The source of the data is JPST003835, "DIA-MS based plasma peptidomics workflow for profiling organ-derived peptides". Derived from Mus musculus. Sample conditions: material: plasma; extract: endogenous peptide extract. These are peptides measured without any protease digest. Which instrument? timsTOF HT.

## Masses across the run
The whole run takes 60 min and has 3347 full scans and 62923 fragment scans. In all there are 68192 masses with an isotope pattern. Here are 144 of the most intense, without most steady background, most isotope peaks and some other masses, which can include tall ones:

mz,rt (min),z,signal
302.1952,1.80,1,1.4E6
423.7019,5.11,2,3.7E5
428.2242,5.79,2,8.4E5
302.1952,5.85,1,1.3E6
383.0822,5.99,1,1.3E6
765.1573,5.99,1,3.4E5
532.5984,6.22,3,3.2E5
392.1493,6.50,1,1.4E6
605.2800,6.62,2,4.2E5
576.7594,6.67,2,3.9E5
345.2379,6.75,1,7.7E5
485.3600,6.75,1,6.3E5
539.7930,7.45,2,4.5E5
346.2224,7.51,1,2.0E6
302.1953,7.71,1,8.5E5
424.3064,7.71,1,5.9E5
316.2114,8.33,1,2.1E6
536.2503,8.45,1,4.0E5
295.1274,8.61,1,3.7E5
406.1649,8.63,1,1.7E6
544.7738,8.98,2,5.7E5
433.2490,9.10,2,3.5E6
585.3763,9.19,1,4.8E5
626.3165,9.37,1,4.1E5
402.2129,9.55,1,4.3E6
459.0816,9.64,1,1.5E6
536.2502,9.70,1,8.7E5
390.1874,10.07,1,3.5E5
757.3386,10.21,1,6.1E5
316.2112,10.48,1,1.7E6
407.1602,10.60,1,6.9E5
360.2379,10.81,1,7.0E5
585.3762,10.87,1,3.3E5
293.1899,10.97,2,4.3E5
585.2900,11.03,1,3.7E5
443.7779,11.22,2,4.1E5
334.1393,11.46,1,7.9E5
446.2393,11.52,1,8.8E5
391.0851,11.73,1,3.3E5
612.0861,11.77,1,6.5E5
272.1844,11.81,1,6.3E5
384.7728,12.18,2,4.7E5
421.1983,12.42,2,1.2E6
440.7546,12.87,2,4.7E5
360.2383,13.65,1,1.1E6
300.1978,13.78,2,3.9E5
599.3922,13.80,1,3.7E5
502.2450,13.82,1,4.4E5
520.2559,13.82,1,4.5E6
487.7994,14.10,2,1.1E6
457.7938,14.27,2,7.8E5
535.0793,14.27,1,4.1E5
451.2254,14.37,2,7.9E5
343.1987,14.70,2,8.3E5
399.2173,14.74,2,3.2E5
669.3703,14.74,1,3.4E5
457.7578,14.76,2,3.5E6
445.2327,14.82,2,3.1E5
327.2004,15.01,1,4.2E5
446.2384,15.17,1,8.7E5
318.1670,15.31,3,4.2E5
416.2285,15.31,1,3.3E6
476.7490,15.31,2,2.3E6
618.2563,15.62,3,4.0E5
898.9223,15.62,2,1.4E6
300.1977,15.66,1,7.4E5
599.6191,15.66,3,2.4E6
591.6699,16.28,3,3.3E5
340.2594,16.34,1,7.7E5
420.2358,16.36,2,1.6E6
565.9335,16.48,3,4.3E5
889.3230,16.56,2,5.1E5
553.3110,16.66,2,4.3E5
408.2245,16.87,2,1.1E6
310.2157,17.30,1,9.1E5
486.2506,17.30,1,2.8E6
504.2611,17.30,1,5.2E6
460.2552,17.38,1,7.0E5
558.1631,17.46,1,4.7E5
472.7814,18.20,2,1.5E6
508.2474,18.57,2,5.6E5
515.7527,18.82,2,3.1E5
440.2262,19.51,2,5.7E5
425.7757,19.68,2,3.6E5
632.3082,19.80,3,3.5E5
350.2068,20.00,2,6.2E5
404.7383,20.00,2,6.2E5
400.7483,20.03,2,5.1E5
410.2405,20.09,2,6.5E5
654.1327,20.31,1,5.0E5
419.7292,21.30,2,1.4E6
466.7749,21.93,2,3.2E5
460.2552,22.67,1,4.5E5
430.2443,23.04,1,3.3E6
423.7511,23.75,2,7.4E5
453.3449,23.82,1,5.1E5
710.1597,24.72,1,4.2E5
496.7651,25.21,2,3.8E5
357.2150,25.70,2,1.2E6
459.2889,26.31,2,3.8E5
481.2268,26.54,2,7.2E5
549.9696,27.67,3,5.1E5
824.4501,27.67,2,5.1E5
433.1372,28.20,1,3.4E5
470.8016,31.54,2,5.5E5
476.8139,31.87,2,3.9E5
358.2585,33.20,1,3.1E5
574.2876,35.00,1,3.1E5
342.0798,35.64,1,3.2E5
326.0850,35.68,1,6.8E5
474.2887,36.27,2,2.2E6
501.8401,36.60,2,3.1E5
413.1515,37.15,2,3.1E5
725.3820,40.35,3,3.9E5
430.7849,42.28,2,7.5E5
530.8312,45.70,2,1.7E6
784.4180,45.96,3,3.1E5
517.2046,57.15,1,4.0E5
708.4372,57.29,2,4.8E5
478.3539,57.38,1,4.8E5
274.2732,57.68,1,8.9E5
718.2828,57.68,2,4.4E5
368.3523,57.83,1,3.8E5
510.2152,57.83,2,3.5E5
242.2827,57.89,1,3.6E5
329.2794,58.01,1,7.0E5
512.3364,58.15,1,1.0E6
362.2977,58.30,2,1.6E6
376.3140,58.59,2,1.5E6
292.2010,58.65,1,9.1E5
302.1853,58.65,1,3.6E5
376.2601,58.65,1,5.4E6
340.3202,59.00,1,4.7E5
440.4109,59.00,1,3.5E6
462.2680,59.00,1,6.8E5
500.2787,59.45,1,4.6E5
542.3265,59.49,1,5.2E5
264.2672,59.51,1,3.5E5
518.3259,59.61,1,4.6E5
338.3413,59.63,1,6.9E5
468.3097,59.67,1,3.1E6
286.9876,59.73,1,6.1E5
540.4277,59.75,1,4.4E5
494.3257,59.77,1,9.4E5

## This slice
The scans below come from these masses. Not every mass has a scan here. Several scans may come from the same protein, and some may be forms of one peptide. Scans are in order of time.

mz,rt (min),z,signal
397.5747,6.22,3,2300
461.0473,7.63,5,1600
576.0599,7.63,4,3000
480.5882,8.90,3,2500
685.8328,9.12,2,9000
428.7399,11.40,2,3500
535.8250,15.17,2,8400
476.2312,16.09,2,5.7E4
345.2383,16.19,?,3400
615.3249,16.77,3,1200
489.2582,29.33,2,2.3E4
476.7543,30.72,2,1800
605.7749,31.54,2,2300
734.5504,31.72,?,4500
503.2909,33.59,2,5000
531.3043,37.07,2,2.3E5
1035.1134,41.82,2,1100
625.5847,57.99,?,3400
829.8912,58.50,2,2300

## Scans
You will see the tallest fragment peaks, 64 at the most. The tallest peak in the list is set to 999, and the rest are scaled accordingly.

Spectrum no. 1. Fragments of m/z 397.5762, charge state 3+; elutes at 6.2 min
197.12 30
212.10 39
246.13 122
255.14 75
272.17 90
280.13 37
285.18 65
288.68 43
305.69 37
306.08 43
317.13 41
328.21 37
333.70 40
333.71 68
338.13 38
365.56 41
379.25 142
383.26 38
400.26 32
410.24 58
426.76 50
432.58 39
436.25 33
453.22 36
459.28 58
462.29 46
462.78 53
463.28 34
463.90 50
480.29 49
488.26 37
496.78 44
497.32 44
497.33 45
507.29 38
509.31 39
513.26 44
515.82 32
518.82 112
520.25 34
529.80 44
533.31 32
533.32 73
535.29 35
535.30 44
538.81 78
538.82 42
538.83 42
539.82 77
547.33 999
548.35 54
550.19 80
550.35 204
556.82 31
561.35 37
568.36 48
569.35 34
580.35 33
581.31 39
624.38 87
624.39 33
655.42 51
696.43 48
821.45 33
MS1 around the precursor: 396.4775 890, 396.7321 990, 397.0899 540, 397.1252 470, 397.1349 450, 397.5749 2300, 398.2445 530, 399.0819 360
Likeliest peptide: PGLARQAPKPR
Match probability: 99%
Fragment ions: 255.14: y2-NH3, 272.17: y2, 400.26: y3, 426.76: y7(2+), 462.29: y8(2+), 480.29: y4-NH3, 497.32: y4, 518.82: y9(2+), 538.82: y10-NH3(2+), 547.33: y10(2+), 568.36: y5, 696.43: y6

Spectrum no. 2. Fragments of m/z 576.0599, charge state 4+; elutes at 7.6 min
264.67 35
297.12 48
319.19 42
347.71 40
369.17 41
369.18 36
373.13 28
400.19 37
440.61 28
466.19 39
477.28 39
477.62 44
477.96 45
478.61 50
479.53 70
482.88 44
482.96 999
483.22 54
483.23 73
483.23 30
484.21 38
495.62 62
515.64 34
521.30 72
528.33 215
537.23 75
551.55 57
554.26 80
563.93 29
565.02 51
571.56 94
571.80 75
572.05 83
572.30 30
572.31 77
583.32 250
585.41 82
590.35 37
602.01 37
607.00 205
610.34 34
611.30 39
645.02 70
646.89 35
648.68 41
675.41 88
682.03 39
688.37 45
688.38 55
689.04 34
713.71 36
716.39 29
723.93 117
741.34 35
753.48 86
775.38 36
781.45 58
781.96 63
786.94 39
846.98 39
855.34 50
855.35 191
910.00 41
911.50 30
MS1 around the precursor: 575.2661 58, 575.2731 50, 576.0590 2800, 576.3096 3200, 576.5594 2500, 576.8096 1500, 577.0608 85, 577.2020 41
Likeliest peptide: [Gln->pyro-Glu]-QKENAGEDPGLARQAPKPRKQ
Match probability: 99%
Fragment ions: 264.67: y4(2+), 369.18: b3, 466.19: b4-NH3, 482.96: y13(3+), 483.22: b4, 521.30: y14(3+), 528.33: y4, 537.23: b5-NH3, 554.26: b5, 571.56: parent-H2O(4+), 571.80: parent-NH3(4+), 572.05: parent-NH3(4+) isotope, 572.31: parent-NH3(4+) 2nd isotope, 583.32: y16(3+), 590.35: y10(2+), 607.00: y17(3+), 645.02: y18(3+), 646.89: y11(2+), 675.41: y12(2+), 723.93: y13(2+), 753.48: y6, 781.45: y14(2+), 855.35: b8, 910.00: y17(2+)

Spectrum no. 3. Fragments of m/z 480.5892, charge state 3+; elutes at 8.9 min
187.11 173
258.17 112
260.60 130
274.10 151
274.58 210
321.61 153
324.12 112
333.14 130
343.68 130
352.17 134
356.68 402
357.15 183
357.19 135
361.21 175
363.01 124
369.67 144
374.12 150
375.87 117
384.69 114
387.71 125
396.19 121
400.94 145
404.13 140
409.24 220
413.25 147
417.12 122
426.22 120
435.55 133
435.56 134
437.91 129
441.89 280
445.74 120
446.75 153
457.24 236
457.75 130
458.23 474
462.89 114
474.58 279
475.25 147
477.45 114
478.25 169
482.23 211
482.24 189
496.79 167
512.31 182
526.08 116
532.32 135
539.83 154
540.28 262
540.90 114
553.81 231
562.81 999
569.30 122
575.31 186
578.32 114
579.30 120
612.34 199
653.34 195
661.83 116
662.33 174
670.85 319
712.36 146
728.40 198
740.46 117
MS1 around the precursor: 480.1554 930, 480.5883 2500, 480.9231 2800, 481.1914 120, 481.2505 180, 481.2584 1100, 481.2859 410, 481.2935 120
Likeliest peptide: ESVGKGAVHDVKDV
Match probability: 90%
Fragment ions: 356.68: y6(2+), 361.21: y3, 458.23: int. DVKD, 474.58: parent-H2O(3+), 482.23: b10-NH3(2+), 540.28: b11(2+), 553.81: y11-H2O(2+), 562.81: y11(2+), 575.31: y5, 612.34: y12(2+), 653.34: b13-NH3(2+), 661.83: b13(2+), 662.33: b13(2+) isotope, 712.36: y6, 728.40: b8

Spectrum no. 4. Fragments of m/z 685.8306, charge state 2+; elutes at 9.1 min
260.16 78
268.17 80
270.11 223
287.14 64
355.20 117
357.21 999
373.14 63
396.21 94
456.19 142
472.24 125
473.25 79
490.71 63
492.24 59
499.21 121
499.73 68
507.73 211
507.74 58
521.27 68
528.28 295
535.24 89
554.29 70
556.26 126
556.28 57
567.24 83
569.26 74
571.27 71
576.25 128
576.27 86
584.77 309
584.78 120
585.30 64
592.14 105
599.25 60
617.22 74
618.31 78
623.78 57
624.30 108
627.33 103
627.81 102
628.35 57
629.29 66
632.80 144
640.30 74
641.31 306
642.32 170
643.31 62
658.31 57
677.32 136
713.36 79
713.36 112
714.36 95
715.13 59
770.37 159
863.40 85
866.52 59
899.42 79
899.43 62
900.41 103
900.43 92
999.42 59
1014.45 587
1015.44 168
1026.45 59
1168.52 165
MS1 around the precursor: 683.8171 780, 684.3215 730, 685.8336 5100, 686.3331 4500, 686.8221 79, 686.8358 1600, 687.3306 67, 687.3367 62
Likeliest peptide: AAQKENAGEDPGLA
Match probability: 99%
Fragment ions: 260.16: y3, 270.11: int. DPG, 357.21: y4, 472.24: y5, 499.21: b10-NH3(2+), 507.73: b10(2+), 528.28: b5, 556.26: b11(2+), 576.25: b12-NH3(2+), 584.77: b12(2+), 624.30: b6-H2O, 632.80: b13-NH3(2+), 640.30: y7-H2O, 641.31: b13(2+), 642.32: b6, 658.31: y7, 677.32: parent-NH3(2+), 713.36: b7, 770.37: b8, 899.42: b9, 1014.45: b10, 1168.52: b12

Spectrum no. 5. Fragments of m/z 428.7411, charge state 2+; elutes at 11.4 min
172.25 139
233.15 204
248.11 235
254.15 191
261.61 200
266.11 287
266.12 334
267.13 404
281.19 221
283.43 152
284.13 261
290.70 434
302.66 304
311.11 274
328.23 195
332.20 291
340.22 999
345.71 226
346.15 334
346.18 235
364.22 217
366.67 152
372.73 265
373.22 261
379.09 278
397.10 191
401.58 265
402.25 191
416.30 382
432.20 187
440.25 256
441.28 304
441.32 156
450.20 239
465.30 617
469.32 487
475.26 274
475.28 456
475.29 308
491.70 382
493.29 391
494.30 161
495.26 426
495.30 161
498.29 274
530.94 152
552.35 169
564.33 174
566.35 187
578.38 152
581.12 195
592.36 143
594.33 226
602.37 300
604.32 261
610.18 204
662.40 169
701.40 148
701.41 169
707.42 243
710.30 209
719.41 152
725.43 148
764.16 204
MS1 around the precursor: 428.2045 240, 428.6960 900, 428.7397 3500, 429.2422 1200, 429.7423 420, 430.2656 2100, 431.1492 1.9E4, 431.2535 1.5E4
Likeliest peptide: HGAKVLTM
Match probability: 90%
Fragment ions: 248.11: b3-H2O, 266.12: b3, 346.18: y3-H2O, 475.28: b5-H2O, 493.29: b5, 662.40: y6, 701.40: y7-H2O, 707.42: b7, 719.41: y7

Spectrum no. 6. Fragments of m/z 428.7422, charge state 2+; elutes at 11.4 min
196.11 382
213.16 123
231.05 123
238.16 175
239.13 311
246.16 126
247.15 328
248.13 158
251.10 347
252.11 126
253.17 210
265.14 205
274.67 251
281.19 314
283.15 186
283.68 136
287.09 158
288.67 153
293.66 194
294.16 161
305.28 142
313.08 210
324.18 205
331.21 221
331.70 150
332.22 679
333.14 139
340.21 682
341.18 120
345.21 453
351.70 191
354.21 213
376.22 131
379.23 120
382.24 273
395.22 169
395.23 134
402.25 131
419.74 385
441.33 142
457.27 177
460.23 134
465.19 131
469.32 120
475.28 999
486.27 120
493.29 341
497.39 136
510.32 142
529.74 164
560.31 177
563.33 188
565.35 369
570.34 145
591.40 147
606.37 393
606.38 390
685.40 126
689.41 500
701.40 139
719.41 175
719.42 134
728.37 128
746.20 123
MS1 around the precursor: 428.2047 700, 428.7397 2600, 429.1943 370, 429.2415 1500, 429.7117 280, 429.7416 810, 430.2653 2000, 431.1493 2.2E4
Likeliest peptide: HGAKVLTM
Match probability: 80%
Fragment ions: 247.15: b5(2+), 251.10: y2, 345.21: b7-H2O(2+), 351.70: y7-NH3(2+), 354.21: b7(2+), 419.74: parent-H2O(2+), 475.28: b5-H2O, 493.29: b5, 606.37: b6, 689.41: b7-H2O, 701.40: y7-H2O, 719.41: y7

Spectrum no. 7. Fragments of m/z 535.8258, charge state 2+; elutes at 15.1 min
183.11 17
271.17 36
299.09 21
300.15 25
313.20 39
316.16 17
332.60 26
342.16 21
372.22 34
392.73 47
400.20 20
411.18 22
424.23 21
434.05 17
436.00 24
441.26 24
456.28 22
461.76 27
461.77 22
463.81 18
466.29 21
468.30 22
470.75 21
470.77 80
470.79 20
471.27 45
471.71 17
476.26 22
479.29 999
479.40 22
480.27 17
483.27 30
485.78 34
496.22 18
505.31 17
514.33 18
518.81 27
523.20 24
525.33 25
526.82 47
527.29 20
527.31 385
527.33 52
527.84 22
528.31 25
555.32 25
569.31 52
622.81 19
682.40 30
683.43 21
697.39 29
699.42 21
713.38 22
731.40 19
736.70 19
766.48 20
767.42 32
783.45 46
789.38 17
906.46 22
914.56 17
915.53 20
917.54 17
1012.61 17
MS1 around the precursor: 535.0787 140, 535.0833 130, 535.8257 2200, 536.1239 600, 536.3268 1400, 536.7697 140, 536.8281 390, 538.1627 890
Likeliest peptide: RGVQQLTRL
Match probability: 90%
Fragment ions: 271.17: y2-NH3, 313.20: b3, 372.22: y3-NH3, 424.23: b4-NH3, 441.26: b4, 461.76: b8-NH3(2+), 526.82: parent-H2O(2+), 527.31: parent-NH3(2+), 569.31: b5, 682.40: b6, 783.45: b7

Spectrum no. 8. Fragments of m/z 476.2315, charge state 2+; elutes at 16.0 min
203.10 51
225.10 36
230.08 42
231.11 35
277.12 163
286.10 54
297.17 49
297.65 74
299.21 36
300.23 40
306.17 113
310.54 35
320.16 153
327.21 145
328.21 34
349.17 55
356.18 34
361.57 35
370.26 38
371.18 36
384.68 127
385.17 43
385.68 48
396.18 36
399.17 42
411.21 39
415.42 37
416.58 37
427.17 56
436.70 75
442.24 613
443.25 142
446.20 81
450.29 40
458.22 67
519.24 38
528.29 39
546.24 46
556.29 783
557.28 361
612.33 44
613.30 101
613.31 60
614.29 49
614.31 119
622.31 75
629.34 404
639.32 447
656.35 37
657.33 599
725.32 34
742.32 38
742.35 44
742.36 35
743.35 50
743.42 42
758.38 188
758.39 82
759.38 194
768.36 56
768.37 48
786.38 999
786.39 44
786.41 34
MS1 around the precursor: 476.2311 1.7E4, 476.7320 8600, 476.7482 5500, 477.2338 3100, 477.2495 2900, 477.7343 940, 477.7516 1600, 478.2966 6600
Likeliest peptide: RGLDNTEF
Match probability: 99%
Fragment ions: 277.12: y2-H2O, 320.16: b6-H2O(2+), 327.21: b3, 384.68: b7-H2O(2+), 396.18: y3, 442.24: b4, 528.29: a5, 556.29: b5, 629.34: a6, 639.32: b6-H2O, 657.33: b6, 758.38: a7, 768.36: b7-H2O, 786.38: b7

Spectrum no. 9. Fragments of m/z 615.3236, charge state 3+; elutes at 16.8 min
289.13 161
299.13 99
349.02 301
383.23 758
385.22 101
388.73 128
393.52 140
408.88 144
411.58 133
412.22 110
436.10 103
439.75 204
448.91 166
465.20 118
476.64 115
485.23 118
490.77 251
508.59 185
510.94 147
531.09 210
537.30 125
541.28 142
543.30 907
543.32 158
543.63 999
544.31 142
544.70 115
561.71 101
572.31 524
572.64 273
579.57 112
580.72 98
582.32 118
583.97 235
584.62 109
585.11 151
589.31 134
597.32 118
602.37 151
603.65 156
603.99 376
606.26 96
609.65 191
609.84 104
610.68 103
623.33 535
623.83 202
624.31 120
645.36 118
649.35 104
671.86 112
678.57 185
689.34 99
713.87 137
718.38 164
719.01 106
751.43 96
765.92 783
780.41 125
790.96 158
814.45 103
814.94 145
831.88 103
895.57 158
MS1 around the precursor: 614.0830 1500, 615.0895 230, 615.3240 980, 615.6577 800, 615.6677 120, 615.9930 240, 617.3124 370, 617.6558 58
Likeliest peptide: [Acetyl]-SSPPEGKLETKAGHPPAV
Match probability: 60%
Fragment ions: 383.23: y4, 388.73: y8(2+), 510.94: y15(3+), 543.30: y16(3+), 543.63: y16(3+) isotope, 609.65: parent-NH3(3+), 765.92: y15(2+), 814.45: y16(2+)

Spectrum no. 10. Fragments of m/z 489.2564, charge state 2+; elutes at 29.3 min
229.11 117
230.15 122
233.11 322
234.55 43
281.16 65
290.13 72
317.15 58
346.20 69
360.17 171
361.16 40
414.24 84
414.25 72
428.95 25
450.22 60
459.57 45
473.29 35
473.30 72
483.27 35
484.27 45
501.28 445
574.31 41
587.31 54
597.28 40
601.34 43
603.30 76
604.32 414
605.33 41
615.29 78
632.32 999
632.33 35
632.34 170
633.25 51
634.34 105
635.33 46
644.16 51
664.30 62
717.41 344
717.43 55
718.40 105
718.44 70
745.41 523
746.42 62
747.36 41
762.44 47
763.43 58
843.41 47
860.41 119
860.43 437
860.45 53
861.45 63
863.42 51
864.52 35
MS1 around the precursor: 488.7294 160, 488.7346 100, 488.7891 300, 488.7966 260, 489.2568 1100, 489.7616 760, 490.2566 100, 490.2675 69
Likeliest peptide: RGISSMLDV
Match probability: 99%
Fragment ions: 233.11: y2, 346.20: y3, 414.24: b4, 483.27: b5-H2O, 501.28: b5, 604.32: a6, 615.29: b6-NH3, 632.32: b6, 717.41: a7, 745.41: b7, 843.41: b8-NH3, 860.43: b8

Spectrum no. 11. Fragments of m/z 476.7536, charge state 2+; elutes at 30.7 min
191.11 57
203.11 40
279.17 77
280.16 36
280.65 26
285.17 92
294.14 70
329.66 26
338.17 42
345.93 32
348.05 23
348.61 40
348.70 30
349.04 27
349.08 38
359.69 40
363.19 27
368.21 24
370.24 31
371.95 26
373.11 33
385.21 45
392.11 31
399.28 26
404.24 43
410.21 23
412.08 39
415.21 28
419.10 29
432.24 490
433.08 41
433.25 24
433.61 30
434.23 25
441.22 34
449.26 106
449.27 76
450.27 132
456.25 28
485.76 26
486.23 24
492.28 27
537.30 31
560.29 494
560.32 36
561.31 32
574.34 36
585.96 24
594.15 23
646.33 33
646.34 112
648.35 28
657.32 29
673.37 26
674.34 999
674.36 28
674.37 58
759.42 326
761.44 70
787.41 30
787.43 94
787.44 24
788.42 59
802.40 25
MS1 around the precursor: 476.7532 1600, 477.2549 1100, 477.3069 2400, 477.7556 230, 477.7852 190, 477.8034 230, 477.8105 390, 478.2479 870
Likeliest peptide: RGAFQNLF
Match probability: 95%
Fragment ions: 279.17: y2, 280.65: b5(2+), 285.17: b3, 385.21: b7-H2O(2+), 404.24: a4, 415.21: b4-NH3, 432.24: b4, 560.29: b5, 646.34: a6, 657.32: b6-NH3, 674.34: b6, 759.42: a7, 787.43: b7

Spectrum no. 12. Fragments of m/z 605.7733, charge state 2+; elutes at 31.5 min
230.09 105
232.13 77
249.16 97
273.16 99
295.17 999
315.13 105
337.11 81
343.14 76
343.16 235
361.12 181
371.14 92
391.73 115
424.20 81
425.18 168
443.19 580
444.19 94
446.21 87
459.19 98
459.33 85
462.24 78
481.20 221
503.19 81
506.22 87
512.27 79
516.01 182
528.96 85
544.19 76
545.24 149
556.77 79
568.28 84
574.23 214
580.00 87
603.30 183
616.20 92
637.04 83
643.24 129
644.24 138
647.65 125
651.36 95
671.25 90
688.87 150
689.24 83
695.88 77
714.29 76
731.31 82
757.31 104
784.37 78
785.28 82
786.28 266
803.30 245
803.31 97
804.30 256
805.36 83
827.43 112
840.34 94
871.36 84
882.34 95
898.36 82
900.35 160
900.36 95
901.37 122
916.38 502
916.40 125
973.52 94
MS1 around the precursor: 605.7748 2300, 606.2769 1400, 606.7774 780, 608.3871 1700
Likeliest peptide: ADQQMDNLYL
Match probability: 95%
Fragment ions: 295.17: y2, 315.13: b3, 343.16: int. DNL, 361.12: int. MDN, 425.18: b4-H2O, 443.19: b4, 503.19: int. DQQM, 574.23: b5, 785.28: b7-H2O, 786.28: b7-NH3, 803.30: b7, 804.30: b7 isotope, 916.38: b8

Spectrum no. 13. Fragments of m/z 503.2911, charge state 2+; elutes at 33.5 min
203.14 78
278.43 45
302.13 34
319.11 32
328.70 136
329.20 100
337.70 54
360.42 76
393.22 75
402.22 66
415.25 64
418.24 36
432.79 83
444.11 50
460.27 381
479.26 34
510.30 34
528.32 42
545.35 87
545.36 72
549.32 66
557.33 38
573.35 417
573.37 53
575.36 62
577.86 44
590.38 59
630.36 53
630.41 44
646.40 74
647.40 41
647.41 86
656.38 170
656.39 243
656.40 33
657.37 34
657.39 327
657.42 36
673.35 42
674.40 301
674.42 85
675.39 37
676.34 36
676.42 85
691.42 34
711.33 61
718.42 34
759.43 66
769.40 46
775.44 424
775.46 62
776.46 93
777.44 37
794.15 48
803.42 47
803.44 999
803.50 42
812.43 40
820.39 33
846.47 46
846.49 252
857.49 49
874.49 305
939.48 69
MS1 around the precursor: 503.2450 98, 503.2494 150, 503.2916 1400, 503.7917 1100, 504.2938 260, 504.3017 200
Likeliest peptide: RGVFLTEAL
Match probability: 99%
Fragment ions: 203.14: y2, 302.13: int. TEA, 328.70: b6-H2O(2+), 393.22: b7-H2O(2+), 402.22: b7(2+), 460.27: b4, 545.36: a5, 573.35: b5, 656.39: b6-H2O, 657.37: b6-NH3, 674.40: b6, 803.44: b7, 846.49: a8, 874.49: b8

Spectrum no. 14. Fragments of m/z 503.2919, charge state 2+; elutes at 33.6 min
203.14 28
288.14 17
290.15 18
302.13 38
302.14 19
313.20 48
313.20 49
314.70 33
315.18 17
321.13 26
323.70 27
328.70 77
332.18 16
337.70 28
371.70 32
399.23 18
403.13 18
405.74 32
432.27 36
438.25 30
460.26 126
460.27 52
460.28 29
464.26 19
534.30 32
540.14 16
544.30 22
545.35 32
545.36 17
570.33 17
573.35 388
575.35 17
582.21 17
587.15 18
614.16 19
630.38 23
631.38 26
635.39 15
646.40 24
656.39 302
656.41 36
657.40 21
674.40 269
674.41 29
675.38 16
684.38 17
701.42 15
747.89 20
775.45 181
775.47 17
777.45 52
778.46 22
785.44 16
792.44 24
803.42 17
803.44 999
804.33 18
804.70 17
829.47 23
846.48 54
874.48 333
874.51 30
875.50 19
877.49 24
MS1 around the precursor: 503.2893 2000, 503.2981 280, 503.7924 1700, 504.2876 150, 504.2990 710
The same precursor as scan 13 and at about the same time. Recurring here: that scan's b4, b5, b6, b7, b8 and y2.
Likeliest peptide: RGVFLTEAL
Match probability: 99%
Fragment ions: 203.14: y2, 313.20: b3, 328.70: b6-H2O(2+), 332.18: y3, 337.70: b6(2+), 432.27: a4, 460.26: b4, 545.35: a5, 573.35: b5, 646.40: a6, 656.39: b6-H2O, 674.40: b6, 675.38: y6-H2O, 775.45: a7, 785.44: b7-H2O, 792.44: y7, 803.44: b7, 846.48: a8, 874.48: b8

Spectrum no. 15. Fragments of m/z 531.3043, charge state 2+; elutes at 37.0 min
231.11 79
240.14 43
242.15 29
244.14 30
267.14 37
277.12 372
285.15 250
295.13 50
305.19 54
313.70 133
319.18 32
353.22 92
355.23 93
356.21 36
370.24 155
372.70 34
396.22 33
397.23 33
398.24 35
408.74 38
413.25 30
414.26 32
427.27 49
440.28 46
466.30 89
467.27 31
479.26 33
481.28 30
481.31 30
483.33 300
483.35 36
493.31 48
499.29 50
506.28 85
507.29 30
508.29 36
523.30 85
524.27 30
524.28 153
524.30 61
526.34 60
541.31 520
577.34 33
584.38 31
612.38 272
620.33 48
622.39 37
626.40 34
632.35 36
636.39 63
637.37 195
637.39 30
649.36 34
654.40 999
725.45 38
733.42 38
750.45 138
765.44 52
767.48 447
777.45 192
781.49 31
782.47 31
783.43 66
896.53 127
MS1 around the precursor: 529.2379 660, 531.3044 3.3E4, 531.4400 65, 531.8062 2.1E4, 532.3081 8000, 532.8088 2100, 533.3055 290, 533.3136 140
Likeliest peptide: NGIKQLLEF
Match probability: 99%
Fragment ions: 242.15: int. QL, 267.14: b3-H2O, 277.12: y2-H2O, 285.15: b3, 295.13: y2, 370.24: int. IKQ, 413.25: b4, 427.27: int. GIKQ, 483.33: int. IKQL, 523.30: b5-H2O, 524.28: b5-NH3, 541.31: b5, 626.40: a6, 636.39: b6-H2O, 637.37: b6-NH3, 649.36: y5, 654.40: b6, 750.45: b7-NH3, 767.48: b7, 777.45: y6, 896.53: b8

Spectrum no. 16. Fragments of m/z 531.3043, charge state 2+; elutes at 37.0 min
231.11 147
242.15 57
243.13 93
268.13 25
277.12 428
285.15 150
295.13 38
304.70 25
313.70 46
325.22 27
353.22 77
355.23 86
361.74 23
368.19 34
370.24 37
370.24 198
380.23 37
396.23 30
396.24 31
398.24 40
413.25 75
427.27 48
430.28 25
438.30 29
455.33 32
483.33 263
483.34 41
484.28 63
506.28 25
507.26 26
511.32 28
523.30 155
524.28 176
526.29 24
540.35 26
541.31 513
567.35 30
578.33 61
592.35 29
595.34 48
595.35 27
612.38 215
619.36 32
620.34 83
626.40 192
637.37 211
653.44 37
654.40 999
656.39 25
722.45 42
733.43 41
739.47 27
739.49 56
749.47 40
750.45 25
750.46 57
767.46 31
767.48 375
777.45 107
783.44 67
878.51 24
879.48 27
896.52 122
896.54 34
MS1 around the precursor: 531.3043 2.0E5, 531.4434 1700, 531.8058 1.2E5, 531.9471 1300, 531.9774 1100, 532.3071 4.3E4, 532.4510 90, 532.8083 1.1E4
The same precursor as scan 15 and at about the same time. Recurring here: that scan's b3, b4, b5, b6, b7, b8, y2 and y6.
Likeliest peptide: NGIKQLLEF
Match probability: 99%
Fragment ions: 242.15: int. QL, 243.13: int. LE, 268.13: b3-NH3, 277.12: y2-H2O, 285.15: b3, 295.13: y2, 355.23: int. QLL, 370.24: int. IKQ, 380.23: y6-H2O(2+), 396.23: b4-NH3, 413.25: b4, 427.27: int. GIKQ, 483.33: int. IKQL, 523.30: b5-H2O, 524.28: b5-NH3, 541.31: b5, 626.40: a6, 637.37: b6-NH3, 654.40: b6, 749.47: b7-H2O, 750.45: b7-NH3, 767.48: b7, 777.45: y6, 878.51: b8-H2O, 879.48: b8-NH3, 896.52: b8

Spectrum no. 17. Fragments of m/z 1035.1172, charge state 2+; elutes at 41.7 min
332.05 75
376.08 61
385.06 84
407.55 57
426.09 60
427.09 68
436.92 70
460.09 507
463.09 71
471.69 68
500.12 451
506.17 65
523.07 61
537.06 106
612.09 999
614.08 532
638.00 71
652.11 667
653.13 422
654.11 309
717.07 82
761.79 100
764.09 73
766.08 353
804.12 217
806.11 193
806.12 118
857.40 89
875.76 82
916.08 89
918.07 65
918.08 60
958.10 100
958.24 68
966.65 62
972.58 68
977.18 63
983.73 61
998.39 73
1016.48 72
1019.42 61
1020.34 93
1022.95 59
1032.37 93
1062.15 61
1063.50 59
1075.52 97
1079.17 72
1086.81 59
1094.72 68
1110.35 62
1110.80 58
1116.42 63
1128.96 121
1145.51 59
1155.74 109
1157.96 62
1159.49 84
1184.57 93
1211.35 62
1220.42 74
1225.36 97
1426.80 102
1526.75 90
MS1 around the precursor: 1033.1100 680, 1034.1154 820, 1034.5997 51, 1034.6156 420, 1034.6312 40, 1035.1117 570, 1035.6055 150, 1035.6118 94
Likeliest peptide: no confident match

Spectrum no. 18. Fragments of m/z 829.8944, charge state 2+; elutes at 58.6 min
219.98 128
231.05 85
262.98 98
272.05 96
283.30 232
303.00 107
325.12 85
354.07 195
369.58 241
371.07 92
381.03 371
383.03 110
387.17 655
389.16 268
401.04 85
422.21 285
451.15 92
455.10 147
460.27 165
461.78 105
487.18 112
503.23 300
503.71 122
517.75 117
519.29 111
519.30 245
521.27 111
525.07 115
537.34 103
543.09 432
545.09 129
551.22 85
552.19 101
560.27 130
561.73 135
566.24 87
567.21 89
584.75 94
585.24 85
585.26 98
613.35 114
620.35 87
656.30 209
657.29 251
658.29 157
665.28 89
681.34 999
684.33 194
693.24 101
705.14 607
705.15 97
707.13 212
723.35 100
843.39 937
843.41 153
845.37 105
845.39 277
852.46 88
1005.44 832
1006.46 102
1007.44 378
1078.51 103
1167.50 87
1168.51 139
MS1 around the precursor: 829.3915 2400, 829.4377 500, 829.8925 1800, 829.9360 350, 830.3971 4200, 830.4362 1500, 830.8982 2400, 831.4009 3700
Likeliest peptide: no reliable match

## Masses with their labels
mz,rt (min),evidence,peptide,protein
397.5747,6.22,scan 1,PGLARQAPKPR,"DCD of Homo sapiens, a contaminant"
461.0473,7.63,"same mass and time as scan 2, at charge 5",[Gln->pyro-Glu]-QKENAGEDPGLARQAPKPRKQ,"DCD of Homo sapiens, a contaminant"
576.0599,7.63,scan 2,[Gln->pyro-Glu]-QKENAGEDPGLARQAPKPRKQ,"DCD of Homo sapiens, a contaminant"
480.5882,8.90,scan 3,ESVGKGAVHDVKDV,"DCD of Homo sapiens, a contaminant"
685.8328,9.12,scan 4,AAQKENAGEDPGLA,"DCD of Homo sapiens, a contaminant"
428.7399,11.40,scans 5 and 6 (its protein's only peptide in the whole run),HGAKVLTM,Papss1 (rests on one peptide)
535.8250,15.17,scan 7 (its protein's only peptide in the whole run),RGVQQLTRL,Scyl2 (rests on one peptide)
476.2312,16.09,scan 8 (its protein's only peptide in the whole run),RGLDNTEF,Rbm4b (or a close relative) (rests on one peptide)
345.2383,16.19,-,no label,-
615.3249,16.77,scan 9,[Acetyl]-SSPPEGKLETKAGHPPAV (uncertain),"Dap, if the peptide is right"
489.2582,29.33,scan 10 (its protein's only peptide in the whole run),RGISSMLDV,Rsu1 (rests on one peptide)
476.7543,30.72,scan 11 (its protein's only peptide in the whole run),RGAFQNLF,Ar (rests on one peptide)
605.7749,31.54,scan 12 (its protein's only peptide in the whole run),ADQQMDNLYL,Epas1 (rests on one peptide)
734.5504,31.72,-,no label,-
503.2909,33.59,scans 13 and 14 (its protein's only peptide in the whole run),RGVFLTEAL,Dedd2 (rests on one peptide)
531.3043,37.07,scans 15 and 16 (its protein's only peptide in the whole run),NGIKQLLEF,Decr2 (rests on one peptide)
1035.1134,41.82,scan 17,no label,-
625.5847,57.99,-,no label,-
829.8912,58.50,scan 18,no label,-

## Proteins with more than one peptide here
- Scans 1, 2, 3 and 4: 4 peptides of Dermcidin (DCD, P81605, Homo sapiens), a common contaminant. These scans cover residues 39-61 and 92-105 of its 110 residues.